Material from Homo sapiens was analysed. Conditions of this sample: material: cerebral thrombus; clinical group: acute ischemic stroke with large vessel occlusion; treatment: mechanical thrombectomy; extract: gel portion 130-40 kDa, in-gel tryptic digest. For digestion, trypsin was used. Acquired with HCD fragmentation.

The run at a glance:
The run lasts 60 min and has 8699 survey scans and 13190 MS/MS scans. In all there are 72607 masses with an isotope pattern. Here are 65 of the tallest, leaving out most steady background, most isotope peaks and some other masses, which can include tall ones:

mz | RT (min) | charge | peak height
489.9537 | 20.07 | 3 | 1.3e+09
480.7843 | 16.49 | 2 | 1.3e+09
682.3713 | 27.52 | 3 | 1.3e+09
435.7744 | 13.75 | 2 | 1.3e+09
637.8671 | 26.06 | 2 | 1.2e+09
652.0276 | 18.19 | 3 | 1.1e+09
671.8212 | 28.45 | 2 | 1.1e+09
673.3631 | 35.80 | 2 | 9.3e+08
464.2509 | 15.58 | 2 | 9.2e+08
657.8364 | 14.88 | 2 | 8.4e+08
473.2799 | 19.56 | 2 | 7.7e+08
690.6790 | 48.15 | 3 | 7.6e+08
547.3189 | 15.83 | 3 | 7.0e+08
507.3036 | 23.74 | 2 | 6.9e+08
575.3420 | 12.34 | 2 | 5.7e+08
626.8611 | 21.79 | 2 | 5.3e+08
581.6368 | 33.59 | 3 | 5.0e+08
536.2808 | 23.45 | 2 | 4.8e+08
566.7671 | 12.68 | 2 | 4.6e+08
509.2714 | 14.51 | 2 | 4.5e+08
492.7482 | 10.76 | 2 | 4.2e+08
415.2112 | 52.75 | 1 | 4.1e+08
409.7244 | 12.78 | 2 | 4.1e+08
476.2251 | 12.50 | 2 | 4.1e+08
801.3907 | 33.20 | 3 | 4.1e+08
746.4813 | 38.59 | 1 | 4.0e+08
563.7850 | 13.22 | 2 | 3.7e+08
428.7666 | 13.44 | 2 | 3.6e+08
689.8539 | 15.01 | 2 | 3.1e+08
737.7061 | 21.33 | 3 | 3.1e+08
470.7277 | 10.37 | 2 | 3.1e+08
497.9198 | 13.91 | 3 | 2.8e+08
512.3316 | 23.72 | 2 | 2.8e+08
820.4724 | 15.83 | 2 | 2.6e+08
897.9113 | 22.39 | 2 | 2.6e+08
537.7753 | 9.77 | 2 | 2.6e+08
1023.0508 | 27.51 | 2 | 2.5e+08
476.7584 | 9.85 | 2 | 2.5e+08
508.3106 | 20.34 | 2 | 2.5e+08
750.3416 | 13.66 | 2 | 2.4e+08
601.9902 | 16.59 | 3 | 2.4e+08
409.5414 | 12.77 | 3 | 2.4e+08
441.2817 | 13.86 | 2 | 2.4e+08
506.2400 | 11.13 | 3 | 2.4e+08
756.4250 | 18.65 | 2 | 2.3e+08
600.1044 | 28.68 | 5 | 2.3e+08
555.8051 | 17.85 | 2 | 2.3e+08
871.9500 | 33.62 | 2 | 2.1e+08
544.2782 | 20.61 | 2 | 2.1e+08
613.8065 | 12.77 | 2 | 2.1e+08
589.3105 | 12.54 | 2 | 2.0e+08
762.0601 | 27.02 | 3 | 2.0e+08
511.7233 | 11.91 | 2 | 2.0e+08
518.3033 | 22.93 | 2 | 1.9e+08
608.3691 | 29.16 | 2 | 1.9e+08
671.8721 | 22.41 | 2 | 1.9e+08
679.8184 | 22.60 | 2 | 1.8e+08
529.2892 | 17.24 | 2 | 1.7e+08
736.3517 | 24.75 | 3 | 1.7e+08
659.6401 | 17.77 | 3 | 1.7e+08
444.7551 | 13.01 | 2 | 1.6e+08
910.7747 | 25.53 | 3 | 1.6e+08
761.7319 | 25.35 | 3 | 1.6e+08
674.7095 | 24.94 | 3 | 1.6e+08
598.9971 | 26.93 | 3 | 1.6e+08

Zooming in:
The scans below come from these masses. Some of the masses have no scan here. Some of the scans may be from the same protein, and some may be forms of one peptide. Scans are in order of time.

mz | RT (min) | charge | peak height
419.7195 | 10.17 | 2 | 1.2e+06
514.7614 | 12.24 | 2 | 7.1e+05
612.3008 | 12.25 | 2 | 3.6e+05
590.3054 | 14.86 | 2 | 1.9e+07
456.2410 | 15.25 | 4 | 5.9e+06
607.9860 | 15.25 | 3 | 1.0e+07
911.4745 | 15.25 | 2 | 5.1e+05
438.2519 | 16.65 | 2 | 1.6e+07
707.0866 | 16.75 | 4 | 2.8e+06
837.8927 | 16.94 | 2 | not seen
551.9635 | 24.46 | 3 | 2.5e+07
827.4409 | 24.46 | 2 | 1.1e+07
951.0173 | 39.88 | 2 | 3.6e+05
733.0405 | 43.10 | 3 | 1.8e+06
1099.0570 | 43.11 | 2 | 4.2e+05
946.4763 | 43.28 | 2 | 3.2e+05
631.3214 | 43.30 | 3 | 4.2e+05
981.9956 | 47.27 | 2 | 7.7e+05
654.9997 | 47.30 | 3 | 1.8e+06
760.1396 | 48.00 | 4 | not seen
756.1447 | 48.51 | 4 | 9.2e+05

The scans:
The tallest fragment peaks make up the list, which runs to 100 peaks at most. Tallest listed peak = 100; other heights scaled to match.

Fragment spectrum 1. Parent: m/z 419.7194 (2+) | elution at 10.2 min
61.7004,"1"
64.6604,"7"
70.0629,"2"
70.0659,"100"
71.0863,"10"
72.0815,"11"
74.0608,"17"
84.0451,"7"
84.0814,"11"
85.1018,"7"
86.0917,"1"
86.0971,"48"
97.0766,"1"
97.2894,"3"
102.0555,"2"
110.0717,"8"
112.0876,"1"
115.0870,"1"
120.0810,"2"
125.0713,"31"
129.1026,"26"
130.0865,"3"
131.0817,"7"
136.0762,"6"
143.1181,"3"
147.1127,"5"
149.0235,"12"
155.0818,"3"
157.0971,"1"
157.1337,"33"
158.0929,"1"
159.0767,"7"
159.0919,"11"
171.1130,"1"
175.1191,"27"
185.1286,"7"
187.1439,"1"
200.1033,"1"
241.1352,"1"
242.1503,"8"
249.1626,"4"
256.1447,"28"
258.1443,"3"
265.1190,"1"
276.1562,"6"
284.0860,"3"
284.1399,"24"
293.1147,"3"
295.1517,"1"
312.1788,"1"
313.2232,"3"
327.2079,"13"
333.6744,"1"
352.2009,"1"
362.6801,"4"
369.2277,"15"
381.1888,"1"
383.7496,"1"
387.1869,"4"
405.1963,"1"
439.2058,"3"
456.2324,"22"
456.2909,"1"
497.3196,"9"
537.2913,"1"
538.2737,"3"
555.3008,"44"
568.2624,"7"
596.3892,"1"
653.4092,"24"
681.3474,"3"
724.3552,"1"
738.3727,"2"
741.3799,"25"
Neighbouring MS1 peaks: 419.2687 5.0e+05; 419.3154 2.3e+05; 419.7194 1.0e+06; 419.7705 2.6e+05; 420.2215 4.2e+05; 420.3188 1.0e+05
First choice: PWVSGHR
Estimated confidence: secure, 98%
Explained peaks: imm. P 70.0659, imm. V 72.0815, imm. H 110.0717, imm. R-NH3 112.0876, y1-NH3 158.0929, imm. W 159.0919, y1 175.1191, a2 256.1447, b2 284.1399, y2-NH3 295.1517, y2 312.1788, y6-NH3++ 362.6801, int. VSGH 381.1888, y4-NH3 439.2058, y4 456.2324, y5-H2O 537.2913, y5-NH3 538.2737, y5 555.3008, y6-NH3 724.3552, y6 741.3799

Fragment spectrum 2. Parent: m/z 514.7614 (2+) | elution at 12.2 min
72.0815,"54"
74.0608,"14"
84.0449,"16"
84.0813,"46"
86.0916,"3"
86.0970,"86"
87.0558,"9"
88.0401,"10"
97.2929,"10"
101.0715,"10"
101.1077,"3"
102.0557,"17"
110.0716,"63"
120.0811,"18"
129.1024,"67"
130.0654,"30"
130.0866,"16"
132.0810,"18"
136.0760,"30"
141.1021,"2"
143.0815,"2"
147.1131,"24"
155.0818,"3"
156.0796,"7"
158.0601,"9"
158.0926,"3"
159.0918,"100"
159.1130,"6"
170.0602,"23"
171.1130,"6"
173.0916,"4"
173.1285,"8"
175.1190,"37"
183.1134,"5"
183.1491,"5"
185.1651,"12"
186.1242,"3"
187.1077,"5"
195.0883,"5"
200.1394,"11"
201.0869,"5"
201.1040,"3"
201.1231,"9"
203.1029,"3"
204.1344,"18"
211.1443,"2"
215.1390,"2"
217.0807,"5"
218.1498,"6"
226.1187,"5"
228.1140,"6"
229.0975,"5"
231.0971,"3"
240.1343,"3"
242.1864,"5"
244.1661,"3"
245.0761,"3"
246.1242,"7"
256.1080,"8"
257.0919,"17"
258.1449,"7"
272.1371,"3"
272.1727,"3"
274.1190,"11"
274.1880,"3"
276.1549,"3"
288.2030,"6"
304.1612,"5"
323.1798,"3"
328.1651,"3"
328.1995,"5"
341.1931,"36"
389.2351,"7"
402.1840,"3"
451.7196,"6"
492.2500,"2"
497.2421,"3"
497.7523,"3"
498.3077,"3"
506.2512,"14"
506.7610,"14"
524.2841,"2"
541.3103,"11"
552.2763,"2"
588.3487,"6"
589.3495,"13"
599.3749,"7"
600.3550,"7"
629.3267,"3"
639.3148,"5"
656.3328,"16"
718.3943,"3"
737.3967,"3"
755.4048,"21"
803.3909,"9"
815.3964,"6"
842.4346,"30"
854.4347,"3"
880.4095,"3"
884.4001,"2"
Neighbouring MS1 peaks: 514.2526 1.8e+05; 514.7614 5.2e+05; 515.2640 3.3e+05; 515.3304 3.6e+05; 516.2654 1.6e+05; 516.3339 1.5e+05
First choice: WSVDSIHGK
Estimated confidence: secure, 99%
Explained peaks: imm. V 72.0815, imm. K-NH3 84.0813, imm. L/I 86.0970, imm. D 88.0401, imm. K 101.1077, imm. H 110.0716, y1-H2O 129.1024, y1-NH3 130.0866, y1 147.1131, imm. W 159.0918, int. SI-CO 173.1285, int. SI-H2O 183.1134, y2-H2O 186.1242, y2-NH3 187.1077, int. HG 195.0883, int. SI 201.1231, y2 204.1344, a2 246.1242, b2-H2O 256.1080, b2 274.1190, y3 341.1931, precursor-NH3++ 506.2512, y5-NH3 524.2841, y5 541.3103, y6-NH3 639.3148, y6 656.3328, y7-H2O 737.3967, y7 755.4048, y8 842.4346

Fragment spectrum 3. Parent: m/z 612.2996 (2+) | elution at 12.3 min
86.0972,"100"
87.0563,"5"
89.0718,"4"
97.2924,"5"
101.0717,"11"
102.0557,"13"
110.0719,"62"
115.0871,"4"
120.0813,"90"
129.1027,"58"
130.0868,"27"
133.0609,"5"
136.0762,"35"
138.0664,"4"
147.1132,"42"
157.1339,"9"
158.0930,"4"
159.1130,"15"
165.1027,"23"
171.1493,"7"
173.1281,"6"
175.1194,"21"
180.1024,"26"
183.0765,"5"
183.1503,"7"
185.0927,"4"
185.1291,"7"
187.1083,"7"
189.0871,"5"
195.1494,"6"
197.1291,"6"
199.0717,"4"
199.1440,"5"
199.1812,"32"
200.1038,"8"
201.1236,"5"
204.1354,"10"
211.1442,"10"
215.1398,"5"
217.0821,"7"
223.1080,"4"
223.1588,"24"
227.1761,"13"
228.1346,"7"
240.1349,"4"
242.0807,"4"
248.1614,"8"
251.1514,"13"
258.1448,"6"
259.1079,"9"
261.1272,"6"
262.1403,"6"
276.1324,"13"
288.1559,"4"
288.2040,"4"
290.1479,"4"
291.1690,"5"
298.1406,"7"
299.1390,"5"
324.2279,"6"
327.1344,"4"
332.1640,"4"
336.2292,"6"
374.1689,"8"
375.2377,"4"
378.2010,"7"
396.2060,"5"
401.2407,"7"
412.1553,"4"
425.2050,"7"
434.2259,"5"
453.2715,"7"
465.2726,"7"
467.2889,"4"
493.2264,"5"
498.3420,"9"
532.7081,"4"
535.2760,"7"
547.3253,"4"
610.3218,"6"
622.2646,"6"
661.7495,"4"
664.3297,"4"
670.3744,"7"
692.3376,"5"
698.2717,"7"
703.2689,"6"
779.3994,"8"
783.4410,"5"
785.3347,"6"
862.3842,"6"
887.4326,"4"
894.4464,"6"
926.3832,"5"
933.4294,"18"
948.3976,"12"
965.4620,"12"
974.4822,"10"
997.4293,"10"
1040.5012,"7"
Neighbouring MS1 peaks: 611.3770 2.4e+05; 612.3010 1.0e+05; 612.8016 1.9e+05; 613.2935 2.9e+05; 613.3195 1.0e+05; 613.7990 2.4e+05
First choice: LIAS(fo)M(ox)SSDSLR
Estimated confidence: uncertain, 50%
Explained peaks: imm. L/I 86.0972, y1-NH3 158.0930, y1 175.1194, a2 199.1812, b2 227.1761, y2 288.2040, y3 375.2377, y6 664.3297, y8 926.3832, y9-CH4SO 933.4294, y9 997.4293

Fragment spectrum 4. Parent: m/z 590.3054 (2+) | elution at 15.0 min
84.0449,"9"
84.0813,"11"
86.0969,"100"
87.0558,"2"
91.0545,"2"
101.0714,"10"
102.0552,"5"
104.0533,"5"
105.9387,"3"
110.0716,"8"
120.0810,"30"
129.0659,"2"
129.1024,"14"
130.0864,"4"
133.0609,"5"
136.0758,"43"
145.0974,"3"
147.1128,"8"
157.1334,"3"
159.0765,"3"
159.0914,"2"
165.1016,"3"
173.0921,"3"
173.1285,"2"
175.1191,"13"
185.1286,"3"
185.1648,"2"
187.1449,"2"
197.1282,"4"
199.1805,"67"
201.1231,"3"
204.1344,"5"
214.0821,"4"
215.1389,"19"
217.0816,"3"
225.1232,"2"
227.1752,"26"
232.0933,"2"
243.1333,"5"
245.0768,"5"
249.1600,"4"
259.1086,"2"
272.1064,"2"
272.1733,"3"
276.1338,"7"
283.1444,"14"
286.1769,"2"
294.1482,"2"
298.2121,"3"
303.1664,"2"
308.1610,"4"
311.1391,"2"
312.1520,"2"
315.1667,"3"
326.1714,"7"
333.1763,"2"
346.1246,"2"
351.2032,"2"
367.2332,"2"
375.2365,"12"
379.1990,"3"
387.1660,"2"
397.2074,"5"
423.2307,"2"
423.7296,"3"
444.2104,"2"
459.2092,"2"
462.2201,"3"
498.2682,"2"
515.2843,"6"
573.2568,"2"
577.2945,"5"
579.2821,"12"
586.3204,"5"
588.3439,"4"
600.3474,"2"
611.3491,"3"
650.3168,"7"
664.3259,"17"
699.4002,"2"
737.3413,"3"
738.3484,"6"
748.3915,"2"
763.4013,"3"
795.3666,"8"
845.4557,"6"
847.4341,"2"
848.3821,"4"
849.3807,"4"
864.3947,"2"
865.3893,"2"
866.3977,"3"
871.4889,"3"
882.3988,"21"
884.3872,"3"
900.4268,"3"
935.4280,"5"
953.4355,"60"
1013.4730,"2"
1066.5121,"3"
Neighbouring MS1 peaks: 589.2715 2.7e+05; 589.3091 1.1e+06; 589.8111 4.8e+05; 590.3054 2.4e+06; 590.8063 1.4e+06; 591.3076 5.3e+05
First choice: LIASMSSDSLR
Estimated confidence: secure, 99%
Explained peaks: imm. L/I 86.0969, imm. M 104.0533, int. IA-CO 157.1334, int. AS 159.0765, int. SL-CO 173.1285, y1 175.1191, int. IA 185.1286, a2 199.1805, int. SL 201.1231, b2 227.1752, b3 298.2121, b4-H2O 367.2332, y3 375.2365, y5 577.2945, y6 664.3259, y7 795.3666, y8-H2O 864.3947, y8 882.3988, y9-H2O 935.4280, y9 953.4355, y10 1066.5121

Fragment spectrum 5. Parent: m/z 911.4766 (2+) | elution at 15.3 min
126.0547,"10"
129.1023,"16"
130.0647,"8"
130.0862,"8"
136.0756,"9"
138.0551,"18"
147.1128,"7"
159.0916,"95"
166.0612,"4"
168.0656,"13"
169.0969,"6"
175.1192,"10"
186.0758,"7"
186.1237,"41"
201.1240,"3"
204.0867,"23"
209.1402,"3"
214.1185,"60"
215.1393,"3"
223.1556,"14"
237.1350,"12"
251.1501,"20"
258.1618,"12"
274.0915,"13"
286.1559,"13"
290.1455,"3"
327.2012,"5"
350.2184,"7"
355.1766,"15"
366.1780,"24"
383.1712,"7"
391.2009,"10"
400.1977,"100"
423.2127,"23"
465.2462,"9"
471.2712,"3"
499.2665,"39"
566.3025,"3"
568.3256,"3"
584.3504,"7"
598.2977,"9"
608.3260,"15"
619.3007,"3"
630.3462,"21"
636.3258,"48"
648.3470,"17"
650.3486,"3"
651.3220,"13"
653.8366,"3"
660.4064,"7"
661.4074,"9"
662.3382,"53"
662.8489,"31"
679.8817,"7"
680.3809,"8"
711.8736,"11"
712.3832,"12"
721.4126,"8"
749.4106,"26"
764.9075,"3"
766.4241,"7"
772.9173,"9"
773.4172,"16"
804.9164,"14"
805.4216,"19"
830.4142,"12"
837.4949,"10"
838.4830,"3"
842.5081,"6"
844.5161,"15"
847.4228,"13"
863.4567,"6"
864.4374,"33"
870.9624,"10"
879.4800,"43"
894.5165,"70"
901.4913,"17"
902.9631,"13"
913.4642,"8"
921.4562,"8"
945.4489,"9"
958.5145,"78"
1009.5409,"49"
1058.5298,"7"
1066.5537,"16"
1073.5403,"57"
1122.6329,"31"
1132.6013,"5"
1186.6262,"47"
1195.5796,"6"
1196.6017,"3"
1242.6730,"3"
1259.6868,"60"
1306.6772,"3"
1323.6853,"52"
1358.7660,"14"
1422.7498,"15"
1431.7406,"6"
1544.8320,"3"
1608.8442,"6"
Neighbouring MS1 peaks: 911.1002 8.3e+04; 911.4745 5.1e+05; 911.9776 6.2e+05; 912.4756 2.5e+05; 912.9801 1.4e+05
First choice: NVWVHLDGPGVTRPM(ox)K
Estimated confidence: secure, 99%
Explained peaks: y1-H2O 129.1023, y1-NH3 130.0862, y1 147.1128, imm. W 159.0916, a2 186.1237, int. VT 201.1240, int. VH-CO 209.1402, b2 214.1185, int. HL-CO 223.1556, int. VH 237.1350, int. HL 251.1501, int. VW-CO 258.1618, int. VW 286.1559, y3-CH4SO 327.2012, int. VHL 350.2184, int. HLD 366.1780, b3-NH3 383.1712, y3 391.2009, b3 400.1977, int. WVH 423.2127, int. VHLD 465.2462, a4 471.2712, b4 499.2665, y5-CH4SO 584.3504, a5 608.3260, b5-NH3 619.3007, y12-CH4SO++ 630.3462, b5 636.3258, y5 648.3470, y12-NH3++ 653.8366, y12++ 662.3382, y13-CH4SO++ 679.8817, y13-CH4SO++ isotope 680.3809, y13++ 711.8736, a6 721.4126, b6 749.4106, b14++ 764.9075, y14-CH4SO++ 772.9173, y14-CH4SO++ isotope 773.4172, y14++ 804.9164, y14++ isotope 805.4216, y8-CH4SO 837.4949, b7 864.4374, precursor-CH4SO++ 879.4800, y9-CH4SO 894.5165, y8 901.4913, precursor-NH3++ 902.9631, b8 921.4562, y9 958.5145, y10-CH4SO 1009.5409, y10 1073.5403, y11-CH4SO 1122.6329, y11 1186.6262, y12-CH4SO 1259.6868, y12 1323.6853, y13 1422.7498, b13 1431.7406, y14-CH4SO 1544.8320, y14 1608.8442

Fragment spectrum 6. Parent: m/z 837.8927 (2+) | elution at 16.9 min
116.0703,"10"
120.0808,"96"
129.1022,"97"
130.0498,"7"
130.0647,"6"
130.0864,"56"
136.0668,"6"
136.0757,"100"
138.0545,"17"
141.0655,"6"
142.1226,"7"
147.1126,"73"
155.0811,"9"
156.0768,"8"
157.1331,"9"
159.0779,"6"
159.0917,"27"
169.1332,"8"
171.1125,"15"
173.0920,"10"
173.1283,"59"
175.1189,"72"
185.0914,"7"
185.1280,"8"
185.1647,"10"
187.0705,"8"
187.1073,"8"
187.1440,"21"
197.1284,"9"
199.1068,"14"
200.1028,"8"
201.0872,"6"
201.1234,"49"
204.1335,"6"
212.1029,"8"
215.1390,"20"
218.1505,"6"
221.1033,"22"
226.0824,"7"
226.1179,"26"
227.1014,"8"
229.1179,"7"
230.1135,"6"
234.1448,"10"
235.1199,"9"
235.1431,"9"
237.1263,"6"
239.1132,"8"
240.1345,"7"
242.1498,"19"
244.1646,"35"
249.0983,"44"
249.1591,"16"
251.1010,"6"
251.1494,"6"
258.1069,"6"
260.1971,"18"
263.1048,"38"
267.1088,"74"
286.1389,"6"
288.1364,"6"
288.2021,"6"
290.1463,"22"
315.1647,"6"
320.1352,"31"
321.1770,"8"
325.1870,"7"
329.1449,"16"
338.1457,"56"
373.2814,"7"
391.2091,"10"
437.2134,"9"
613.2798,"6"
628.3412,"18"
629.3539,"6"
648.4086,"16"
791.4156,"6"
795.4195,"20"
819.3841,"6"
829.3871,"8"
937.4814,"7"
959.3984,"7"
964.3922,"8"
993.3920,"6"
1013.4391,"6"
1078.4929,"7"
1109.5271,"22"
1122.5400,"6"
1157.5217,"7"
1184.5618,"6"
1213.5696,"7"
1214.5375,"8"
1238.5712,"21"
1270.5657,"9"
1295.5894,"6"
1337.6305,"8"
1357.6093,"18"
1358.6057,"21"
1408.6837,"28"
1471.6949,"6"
First choice: EHAVEGDC(pam)DFQLLK
Estimated confidence: secure, 99%
Explained peaks: imm. F 120.0808, y1-H2O 129.1022, y1-NH3 130.0864, y1 147.1126, a2 239.1132, b2-H2O 249.0983, y2 260.1971, b2 267.1088, int. VEG 286.1389, b3-H2O 320.1352, b3 338.1457, y3 373.2814, b4 437.2134, y5 648.4086, precursor-NH3++ 829.3871, y7 937.4814, y9 1109.5271, y10 1238.5712, y11 1337.6305, y12 1408.6837

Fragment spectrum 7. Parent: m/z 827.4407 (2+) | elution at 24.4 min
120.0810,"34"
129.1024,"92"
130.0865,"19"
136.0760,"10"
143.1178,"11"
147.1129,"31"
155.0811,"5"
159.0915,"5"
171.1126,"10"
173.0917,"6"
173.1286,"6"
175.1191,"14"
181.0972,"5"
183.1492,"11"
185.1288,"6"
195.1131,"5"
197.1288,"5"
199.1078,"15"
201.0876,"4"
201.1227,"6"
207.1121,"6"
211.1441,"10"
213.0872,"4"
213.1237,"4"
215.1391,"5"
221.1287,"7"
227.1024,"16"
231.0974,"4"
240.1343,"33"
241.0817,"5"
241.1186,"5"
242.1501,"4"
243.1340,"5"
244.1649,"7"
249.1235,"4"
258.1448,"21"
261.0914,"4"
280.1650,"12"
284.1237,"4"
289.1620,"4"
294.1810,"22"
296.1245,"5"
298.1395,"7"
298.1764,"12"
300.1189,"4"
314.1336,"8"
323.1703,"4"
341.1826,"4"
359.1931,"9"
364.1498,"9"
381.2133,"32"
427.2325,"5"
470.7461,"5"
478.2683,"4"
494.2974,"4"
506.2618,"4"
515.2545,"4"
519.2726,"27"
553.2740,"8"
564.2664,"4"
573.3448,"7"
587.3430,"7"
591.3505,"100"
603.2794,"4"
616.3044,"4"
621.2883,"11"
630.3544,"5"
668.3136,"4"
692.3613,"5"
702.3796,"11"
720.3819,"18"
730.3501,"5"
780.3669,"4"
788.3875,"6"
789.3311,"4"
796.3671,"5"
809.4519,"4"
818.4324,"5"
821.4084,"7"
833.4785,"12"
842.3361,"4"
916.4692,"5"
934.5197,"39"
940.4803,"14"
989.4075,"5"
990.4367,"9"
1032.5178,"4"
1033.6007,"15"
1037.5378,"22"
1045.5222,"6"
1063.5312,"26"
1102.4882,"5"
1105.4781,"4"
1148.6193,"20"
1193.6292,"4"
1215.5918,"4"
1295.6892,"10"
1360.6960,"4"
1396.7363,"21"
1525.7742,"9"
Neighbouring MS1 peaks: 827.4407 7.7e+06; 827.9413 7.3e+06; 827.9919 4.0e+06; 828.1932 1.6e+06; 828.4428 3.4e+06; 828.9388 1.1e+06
First choice: KETFDVTLEPLSFK
Estimated confidence: secure, 99%
Explained peaks: imm. F 120.0810, y1-H2O 129.1024, y1-NH3 130.0865, y1 147.1129, int. VT-CO 173.1286, int. PL-CO 183.1492, int. TL-H2O 197.1288, int. EP-CO 199.1078, int. VT 201.1227, int. PL 211.1441, int. ET-H2O 213.0872, int. TL 215.1391, int. TF-CO 221.1287, int. EP 227.1024, int. ET 231.0974, b2-H2O 240.1343, b2-NH3 241.1186, int. LE 243.1340, int. TF 249.1235, b2 258.1448, int. PLS-H2O 280.1650, y2 294.1810, int. PLS 298.1764, b3-H2O 341.1826, b3 359.1931, int. TFD 364.1498, y3 381.2133, a4 478.2683, y4 494.2974, b4 506.2618, y5-H2O 573.3448, y5 591.3505, b5-H2O 603.2794, b5 621.2883, y6-H2O 702.3796, precursor-H2O++ 818.4324, b7 821.4084, y7 833.4785, b8-H2O 916.4692, y8 934.5197, y9 1033.6007, b9-H2O 1045.5222, b9 1063.5312, y10 1148.6193, y11 1295.6892, b12 1360.6960, y12 1396.7363, y13 1525.7742

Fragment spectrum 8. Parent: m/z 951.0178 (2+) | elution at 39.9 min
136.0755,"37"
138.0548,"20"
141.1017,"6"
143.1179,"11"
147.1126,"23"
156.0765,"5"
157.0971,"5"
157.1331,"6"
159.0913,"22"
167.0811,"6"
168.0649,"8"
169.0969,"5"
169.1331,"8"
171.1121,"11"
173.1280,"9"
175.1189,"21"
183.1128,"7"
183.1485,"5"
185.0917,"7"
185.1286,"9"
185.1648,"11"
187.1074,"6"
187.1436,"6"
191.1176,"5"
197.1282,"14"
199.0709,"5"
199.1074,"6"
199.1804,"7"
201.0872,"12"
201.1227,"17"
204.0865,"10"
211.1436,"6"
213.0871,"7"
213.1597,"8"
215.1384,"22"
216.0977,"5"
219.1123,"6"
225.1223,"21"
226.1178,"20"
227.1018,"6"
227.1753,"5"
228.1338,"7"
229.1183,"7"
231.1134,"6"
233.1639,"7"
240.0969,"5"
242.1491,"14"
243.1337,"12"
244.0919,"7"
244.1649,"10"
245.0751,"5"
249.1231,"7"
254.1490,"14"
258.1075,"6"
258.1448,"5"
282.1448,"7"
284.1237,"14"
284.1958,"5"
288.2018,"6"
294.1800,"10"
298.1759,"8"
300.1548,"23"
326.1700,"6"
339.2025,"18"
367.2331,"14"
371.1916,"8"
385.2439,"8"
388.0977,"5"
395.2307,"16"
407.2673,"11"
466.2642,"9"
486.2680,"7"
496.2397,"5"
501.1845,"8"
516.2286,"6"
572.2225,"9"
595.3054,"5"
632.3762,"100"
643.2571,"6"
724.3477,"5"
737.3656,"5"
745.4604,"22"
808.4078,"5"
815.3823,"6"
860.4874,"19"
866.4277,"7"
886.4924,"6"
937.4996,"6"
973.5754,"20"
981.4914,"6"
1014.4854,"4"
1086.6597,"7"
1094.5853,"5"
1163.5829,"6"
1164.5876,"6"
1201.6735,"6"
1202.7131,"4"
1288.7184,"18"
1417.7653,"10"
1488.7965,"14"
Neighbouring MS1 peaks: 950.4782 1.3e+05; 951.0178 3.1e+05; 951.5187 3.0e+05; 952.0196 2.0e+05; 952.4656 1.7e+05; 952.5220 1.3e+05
First choice: ELGLAESDIIDIPQLFK
Estimated confidence: secure, 99%
Explained peaks: y1 147.1126, a2 215.1384, b2-H2O 225.1223, int. GLA 242.1491, b2 243.1337, b3-H2O 282.1448, int. LGL 284.1958, y2 294.1800, b3 300.1548, int. DIP 326.1700, int. IPQ 339.2025, int. GLAE 371.1916, b4-H2O 395.2307, y3 407.2673, b5-H2O 466.2642, int. PQLF 486.2680, b6-H2O 595.3054, y5 632.3762, y6 745.4604, b8 815.3823, y7 860.4874, y16++ 886.4924, y8 973.5754, y9 1086.6597, y10 1201.6735, y11 1288.7184, y12 1417.7653, y13 1488.7965

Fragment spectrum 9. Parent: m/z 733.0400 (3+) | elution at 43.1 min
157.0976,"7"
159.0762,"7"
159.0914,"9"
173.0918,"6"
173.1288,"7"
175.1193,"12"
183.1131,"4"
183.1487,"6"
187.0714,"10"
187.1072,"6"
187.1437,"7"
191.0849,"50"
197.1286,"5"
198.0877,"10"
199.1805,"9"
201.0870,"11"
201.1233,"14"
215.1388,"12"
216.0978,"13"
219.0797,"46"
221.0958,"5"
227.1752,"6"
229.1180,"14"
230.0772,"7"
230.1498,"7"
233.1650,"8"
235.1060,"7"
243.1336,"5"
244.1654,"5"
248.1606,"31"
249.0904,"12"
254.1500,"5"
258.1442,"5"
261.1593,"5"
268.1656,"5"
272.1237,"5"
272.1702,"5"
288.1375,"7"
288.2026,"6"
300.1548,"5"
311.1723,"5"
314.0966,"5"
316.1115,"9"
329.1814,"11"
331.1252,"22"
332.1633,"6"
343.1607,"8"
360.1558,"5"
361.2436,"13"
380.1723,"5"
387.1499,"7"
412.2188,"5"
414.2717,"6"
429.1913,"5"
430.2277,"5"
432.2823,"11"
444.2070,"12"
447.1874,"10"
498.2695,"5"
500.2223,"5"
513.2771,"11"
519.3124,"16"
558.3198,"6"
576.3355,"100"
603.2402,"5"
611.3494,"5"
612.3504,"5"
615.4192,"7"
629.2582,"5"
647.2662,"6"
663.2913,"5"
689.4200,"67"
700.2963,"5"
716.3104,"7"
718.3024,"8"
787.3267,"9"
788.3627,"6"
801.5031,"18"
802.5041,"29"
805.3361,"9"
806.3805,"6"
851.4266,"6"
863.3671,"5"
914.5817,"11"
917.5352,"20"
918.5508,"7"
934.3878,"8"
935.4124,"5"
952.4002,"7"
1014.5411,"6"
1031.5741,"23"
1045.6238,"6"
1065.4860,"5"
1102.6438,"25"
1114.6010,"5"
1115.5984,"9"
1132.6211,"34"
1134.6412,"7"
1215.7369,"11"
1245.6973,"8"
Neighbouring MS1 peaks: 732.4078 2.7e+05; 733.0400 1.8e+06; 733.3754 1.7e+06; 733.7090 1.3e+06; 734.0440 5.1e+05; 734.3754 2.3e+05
First choice: SMLDAEASFITNDLLGSALTK
Estimated confidence: secure, 99%
Explained peaks: int. AS 159.0762, int. AE-CO 173.0918, int. DA 187.0714, int. IT-CO 187.1437, a2 191.0849, int. IT-H2O 197.1286, int. TN-H2O 198.0877, int. LL-CO 199.1805, int. AE 201.0870, int. LD-CO 201.1233, int. IT 215.1388, int. TN 216.0978, b2 219.0797, int. LL 227.1752, int. LD 229.1180, int. ND 230.0772, y2-H2O 230.1498, int. FI-CO 233.1650, int. SF 235.1060, y2 248.1606, int. LGS 258.1442, int. FI 261.1593, int. AEA 272.1237, int. LDA 300.1548, int. ITN-H2O 311.1723, int. DAE 316.1115, int. ITN 329.1814, int. TND 331.1252, b3 332.1633, int. NDL 343.1607, int. MLD 360.1558, y3 361.2436, int. DAEA 387.1499, y4-H2O 414.2717, y4 432.2823, int. ITND 444.2070, b4 447.1874, b5-H2O 500.2223, y5 519.3124, y6-H2O 558.3198, y6 576.3355, b6-H2O 629.2582, b6 647.2662, y7 689.4200, b7-H2O 700.2963, b7 718.3024, b8-H2O 787.3267, y8 802.5041, b8 805.3361, y9 917.5352, b9-H2O 934.3878, b9 952.4002, y10-NH3 1014.5411, y10 1031.5741, b10 1065.4860, y11-H2O 1114.6010, y11-NH3 1115.5984, y11 1132.6211, y12 1245.6973

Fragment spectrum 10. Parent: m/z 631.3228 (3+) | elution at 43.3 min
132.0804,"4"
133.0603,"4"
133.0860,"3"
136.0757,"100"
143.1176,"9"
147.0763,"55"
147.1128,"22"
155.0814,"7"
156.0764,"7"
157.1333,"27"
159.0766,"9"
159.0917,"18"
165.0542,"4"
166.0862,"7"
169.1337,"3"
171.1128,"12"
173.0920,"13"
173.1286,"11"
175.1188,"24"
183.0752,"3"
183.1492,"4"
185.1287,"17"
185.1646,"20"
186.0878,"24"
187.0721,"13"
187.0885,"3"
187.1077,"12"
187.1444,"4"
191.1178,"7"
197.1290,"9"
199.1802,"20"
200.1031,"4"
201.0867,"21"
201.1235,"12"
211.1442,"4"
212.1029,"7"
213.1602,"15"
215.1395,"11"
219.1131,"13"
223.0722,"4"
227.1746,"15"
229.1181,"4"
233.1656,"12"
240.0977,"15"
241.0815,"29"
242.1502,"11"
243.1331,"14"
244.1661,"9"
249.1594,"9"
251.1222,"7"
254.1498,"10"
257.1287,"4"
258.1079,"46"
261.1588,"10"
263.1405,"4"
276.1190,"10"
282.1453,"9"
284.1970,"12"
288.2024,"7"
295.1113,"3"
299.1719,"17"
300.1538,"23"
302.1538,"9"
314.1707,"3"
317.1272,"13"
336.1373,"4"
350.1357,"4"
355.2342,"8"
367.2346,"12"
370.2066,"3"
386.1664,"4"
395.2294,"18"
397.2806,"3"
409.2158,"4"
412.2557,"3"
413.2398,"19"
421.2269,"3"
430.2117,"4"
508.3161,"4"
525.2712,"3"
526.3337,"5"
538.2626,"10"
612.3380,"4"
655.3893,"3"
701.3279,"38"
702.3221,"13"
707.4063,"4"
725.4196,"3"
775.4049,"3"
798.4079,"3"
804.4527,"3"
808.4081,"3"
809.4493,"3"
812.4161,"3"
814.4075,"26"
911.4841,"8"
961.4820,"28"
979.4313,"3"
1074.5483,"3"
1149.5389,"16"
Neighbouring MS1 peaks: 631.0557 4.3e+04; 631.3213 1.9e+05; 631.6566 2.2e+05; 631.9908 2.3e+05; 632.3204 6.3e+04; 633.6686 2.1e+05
First choice: EAVLIQAGEYMGQLLEQ
Estimated confidence: secure, 99%
Explained peaks: imm. Y 136.0757, y1 147.0763, a2 173.0920, b2-H2O 183.0752, b2 201.0867, y2-H2O 258.1079, y2 276.1190, b3-H2O 282.1453, int. AVL 284.1970, int. GQL 299.1719, b3 300.1538, int. MGQ 317.1272, int. GEY 350.1357, int. LIQ 355.2342, int. IQAG 370.2066, int. QAGE 386.1664, b4-H2O 395.2294, int. AVLI 397.2806, int. GQLL 412.2557, b4 413.2398, int. MGQL 430.2117, b5-H2O 508.3161, y5-H2O 612.3380, b7-H2O 707.4063, b7 725.4196, b9 911.4841, b10 1074.5483

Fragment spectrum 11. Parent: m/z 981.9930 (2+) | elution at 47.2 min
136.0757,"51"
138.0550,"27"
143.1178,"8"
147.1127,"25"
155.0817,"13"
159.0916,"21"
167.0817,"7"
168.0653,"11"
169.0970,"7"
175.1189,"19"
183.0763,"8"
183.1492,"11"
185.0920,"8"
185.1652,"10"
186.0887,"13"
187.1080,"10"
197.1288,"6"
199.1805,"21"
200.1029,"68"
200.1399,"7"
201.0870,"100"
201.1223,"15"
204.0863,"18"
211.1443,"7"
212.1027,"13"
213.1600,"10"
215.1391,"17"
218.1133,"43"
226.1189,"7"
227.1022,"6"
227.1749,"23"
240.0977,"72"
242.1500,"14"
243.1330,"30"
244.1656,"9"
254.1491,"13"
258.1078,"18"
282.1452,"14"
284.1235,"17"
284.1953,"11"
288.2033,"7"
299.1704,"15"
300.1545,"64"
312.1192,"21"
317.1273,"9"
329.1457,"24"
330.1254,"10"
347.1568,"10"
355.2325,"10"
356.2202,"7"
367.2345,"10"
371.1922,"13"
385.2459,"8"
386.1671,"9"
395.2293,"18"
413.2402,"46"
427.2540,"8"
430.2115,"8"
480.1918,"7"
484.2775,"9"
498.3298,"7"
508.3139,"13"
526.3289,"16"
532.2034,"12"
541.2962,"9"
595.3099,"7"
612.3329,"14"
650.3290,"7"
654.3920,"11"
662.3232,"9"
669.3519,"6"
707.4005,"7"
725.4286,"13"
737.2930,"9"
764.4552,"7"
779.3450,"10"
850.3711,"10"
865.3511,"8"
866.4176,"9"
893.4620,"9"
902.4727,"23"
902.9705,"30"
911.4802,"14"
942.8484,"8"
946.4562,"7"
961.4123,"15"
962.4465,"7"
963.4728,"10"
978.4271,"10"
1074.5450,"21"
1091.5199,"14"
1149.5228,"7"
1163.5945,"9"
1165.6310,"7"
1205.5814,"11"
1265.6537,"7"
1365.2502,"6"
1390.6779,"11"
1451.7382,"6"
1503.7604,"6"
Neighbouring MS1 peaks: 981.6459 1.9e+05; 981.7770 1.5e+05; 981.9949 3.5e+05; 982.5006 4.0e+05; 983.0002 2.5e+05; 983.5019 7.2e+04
Relative to scan 10, this peptide measures about 71.02 Da heavier. Shared peaks include scan 10's b2, b3, b4, b7, b9 and b10.
First choice: EAVLIQAGEYMGQLLEQA
Estimated confidence: secure, 99%
Explained peaks: imm. Y 136.0757, b2-H2O 183.0763, y2-H2O 200.1029, b2 201.0870, y2 218.1133, int. AGE-H2O 240.0977, int. AGE 258.1078, b3-H2O 282.1452, int. AVL 284.1953, int. GQL 299.1704, b3 300.1545, int. MGQ 317.1273, y3-H2O 329.1457, y3-NH3 330.1254, y3 347.1568, int. LIQ 355.2325, int. LLE 356.2202, int. LEQ 371.1922, a4 385.2459, int. QAGE 386.1671, b4-H2O 395.2293, b4 413.2402, int. MGQL 430.2115, int. YMGQ 480.1918, int. QLLE 484.2775, a5 498.3298, b5-H2O 508.3139, b5 526.3289, b6 654.3920, b7-H2O 707.4005, b7 725.4286, b9-H2O 893.4620, b9 911.4802, b10 1074.5450, b11 1205.5814, b13 1390.6779, b14 1503.7604

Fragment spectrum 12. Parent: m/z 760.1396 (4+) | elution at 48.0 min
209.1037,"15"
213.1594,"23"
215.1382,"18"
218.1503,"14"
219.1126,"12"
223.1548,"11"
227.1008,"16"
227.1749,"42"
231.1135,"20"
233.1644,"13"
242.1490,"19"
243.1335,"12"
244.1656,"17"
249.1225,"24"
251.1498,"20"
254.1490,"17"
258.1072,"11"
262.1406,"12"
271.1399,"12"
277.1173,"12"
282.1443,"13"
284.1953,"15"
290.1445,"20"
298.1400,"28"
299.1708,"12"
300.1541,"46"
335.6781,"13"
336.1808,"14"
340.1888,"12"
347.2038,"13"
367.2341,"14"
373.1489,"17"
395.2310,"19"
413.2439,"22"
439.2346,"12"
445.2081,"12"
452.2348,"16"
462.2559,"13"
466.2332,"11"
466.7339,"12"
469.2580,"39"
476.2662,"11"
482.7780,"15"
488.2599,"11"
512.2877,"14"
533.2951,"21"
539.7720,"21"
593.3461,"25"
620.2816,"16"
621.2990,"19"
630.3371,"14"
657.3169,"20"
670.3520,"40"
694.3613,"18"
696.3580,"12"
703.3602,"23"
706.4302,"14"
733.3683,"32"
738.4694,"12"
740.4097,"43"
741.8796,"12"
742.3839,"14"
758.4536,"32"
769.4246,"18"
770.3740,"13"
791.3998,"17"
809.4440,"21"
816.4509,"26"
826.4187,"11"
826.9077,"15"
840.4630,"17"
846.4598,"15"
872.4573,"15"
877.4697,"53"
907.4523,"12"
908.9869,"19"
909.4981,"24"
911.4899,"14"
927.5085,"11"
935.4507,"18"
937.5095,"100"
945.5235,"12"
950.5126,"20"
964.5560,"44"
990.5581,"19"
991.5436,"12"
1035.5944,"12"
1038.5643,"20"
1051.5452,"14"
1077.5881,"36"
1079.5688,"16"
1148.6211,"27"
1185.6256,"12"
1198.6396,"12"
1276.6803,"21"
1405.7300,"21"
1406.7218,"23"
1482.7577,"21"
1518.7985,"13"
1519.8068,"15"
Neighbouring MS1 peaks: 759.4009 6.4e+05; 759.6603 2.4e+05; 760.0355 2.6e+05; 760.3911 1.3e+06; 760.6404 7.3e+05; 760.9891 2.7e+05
Against scan 11, the neutral mass is about 1074.56 Da heavier. The peaks in common include scan 11's b3, b4 and b9.
First choice: EAVLIQAGEYM(ox)GQLLEQASLHFFVTAR
Estimated confidence: secure, 99%
Explained peaks: int. AGE 258.1072, b3-H2O 282.1443, int. AVL 284.1953, int. GQL 299.1708, b3 300.1541, y3 347.2038, b4-H2O 395.2310, b4 413.2439, y7++ 439.2346, y5 593.3461, y11-NH3++ 630.3371, y12-H2O++ 694.3613, y12++ 703.3602, y6 740.4097, y14++ 816.4509, y7 877.4697, y16++ 908.9869, b9 911.4899, y8 990.5581, y9 1077.5881, y10 1148.6211, y11 1276.6803, y12 1405.7300, y12 isotope 1406.7218, y13 1518.7985, y13 isotope 1519.8068
Another precursor seems to contribute: LLSHC(pam)LLVTLAAHLPAEFTPAVHASLDK, 4+, precursor 760.42. Ions: b2 227.1749, y2 262.1406, y4 462.2559, y5 533.2951, y6 670.3520, y7 769.4246, y8 840.4630, y9 937.5095, y10 1038.5643, y11 1185.6256, y14 1482.7577

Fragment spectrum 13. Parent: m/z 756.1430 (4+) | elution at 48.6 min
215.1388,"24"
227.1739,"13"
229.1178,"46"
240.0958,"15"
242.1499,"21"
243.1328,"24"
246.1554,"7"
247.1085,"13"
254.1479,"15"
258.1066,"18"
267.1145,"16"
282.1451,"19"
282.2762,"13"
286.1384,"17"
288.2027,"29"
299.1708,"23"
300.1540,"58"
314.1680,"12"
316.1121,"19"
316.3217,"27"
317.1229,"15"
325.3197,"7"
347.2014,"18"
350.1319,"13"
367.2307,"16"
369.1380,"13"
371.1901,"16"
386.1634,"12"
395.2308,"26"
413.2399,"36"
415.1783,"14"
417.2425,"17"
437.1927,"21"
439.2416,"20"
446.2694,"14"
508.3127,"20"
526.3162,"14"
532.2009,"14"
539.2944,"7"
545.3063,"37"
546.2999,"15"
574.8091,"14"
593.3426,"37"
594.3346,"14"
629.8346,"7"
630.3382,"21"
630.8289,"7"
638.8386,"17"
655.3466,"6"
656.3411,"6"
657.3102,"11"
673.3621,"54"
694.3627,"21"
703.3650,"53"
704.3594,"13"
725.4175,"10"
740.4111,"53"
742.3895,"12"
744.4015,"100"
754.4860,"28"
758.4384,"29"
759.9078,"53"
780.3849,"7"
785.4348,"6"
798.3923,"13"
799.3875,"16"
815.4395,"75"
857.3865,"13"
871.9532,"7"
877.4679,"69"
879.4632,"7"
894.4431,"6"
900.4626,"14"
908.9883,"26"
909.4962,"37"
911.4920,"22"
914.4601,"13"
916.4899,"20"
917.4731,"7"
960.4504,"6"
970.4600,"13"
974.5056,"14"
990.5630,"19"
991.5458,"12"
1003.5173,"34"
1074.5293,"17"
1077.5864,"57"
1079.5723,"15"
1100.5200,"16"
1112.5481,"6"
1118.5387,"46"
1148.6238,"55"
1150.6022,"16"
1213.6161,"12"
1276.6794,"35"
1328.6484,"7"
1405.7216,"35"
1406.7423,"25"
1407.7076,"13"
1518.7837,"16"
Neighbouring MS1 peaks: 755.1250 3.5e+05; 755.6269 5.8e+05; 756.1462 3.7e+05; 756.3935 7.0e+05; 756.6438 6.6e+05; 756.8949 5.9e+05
Relative to scan 12, the neutral mass is about 15.99 Da lighter. Recurring here: scan 12's y8, y9, y10, y11, y12, y12++, y13 and y16++.
First choice: EAVLIQAGEYMGQLLEQASLHFFVTAR
Estimated confidence: secure, 99%
Explained peaks: int. LE-CO 215.1388, int. LI 227.1739, int. EQ-H2O 240.0958, int. IQ 242.1499, int. LE 243.1328, y2 246.1554, int. EQ 258.1066, b3-H2O 282.1451, int. GQL 299.1708, b3 300.1540, y3 347.2014, int. GEY 350.1319, int. LEQ 371.1901, b4-H2O 395.2308, b4 413.2399, y7++ 439.2416, y4 446.2694, b5-H2O 508.3127, b5 526.3162, y9++ 539.2944, y10++ 574.8091, y5 593.3426, y11-H2O++ 629.8346, y11-NH3++ 630.3382, y11++ 638.8386, y12-H2O++ 694.3627, y12++ 703.3650, y18+++ 704.3594, b7 725.4175, y6 740.4111, y13++ 759.9078, y15-NH3++ 871.9532, y7 877.4679, b9-NH3 894.4431, y16-NH3++ 900.4626, y16++ 908.9883, y16++ isotope 909.4962, b9 911.4920, y17++ 974.5056, y8 990.5630, b10 1074.5293, y9 1077.5864, y10 1148.6238, y11 1276.6794, y12 1405.7216, y13 1518.7837

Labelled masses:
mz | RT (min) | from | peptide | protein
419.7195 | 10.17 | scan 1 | PWVSGHR | F13A1
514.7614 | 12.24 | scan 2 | WSVDSIHGK | PARVB
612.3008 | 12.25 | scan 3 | LIAS(fo)M(ox)SSDSLR (only a guess) | F13A1, if the peptide is right
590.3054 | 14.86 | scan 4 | LIASMSSDSLR | F13A1
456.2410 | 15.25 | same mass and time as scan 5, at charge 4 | NVWVHLDGPGVTRPM(ox)K | F13A1
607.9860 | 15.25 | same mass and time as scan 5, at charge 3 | NVWVHLDGPGVTRPM(ox)K | F13A1
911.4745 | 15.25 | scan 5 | NVWVHLDGPGVTRPM(ox)K | F13A1
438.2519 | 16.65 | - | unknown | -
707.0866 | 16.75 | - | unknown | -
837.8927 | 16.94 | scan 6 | EHAVEGDC(pam)DFQLLK | AHSG
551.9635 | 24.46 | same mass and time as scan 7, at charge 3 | KETFDVTLEPLSFK | F13A1
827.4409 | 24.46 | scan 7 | KETFDVTLEPLSFK | F13A1
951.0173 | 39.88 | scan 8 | ELGLAESDIIDIPQLFK | PADI4
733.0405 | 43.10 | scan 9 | SMLDAEASFITNDLLGSALTK | ITIH3
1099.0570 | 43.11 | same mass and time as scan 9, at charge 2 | SMLDAEASFITNDLLGSALTK | ITIH3
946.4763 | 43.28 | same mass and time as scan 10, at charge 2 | EAVLIQAGEYMGQLLEQ | F13A1
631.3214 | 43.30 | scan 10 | EAVLIQAGEYMGQLLEQ | F13A1
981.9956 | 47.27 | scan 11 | EAVLIQAGEYMGQLLEQA | F13A1
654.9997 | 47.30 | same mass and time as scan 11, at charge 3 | EAVLIQAGEYMGQLLEQA | F13A1
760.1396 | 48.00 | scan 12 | EAVLIQAGEYM(ox)GQLLEQASLHFFVTAR | F13A1
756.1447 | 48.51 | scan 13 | EAVLIQAGEYMGQLLEQASLHFFVTAR | F13A1

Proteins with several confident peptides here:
- Scans 1, 4, 5, 7, 10, 11, 12 and 13: 7 peptides of Coagulation factor XIII A chain (F13A1, P00488). These scans cover residues 571-584, 586-612, 663-678, 698-704 and 706-716 of its 732 residues. Scan 3 may belong here too.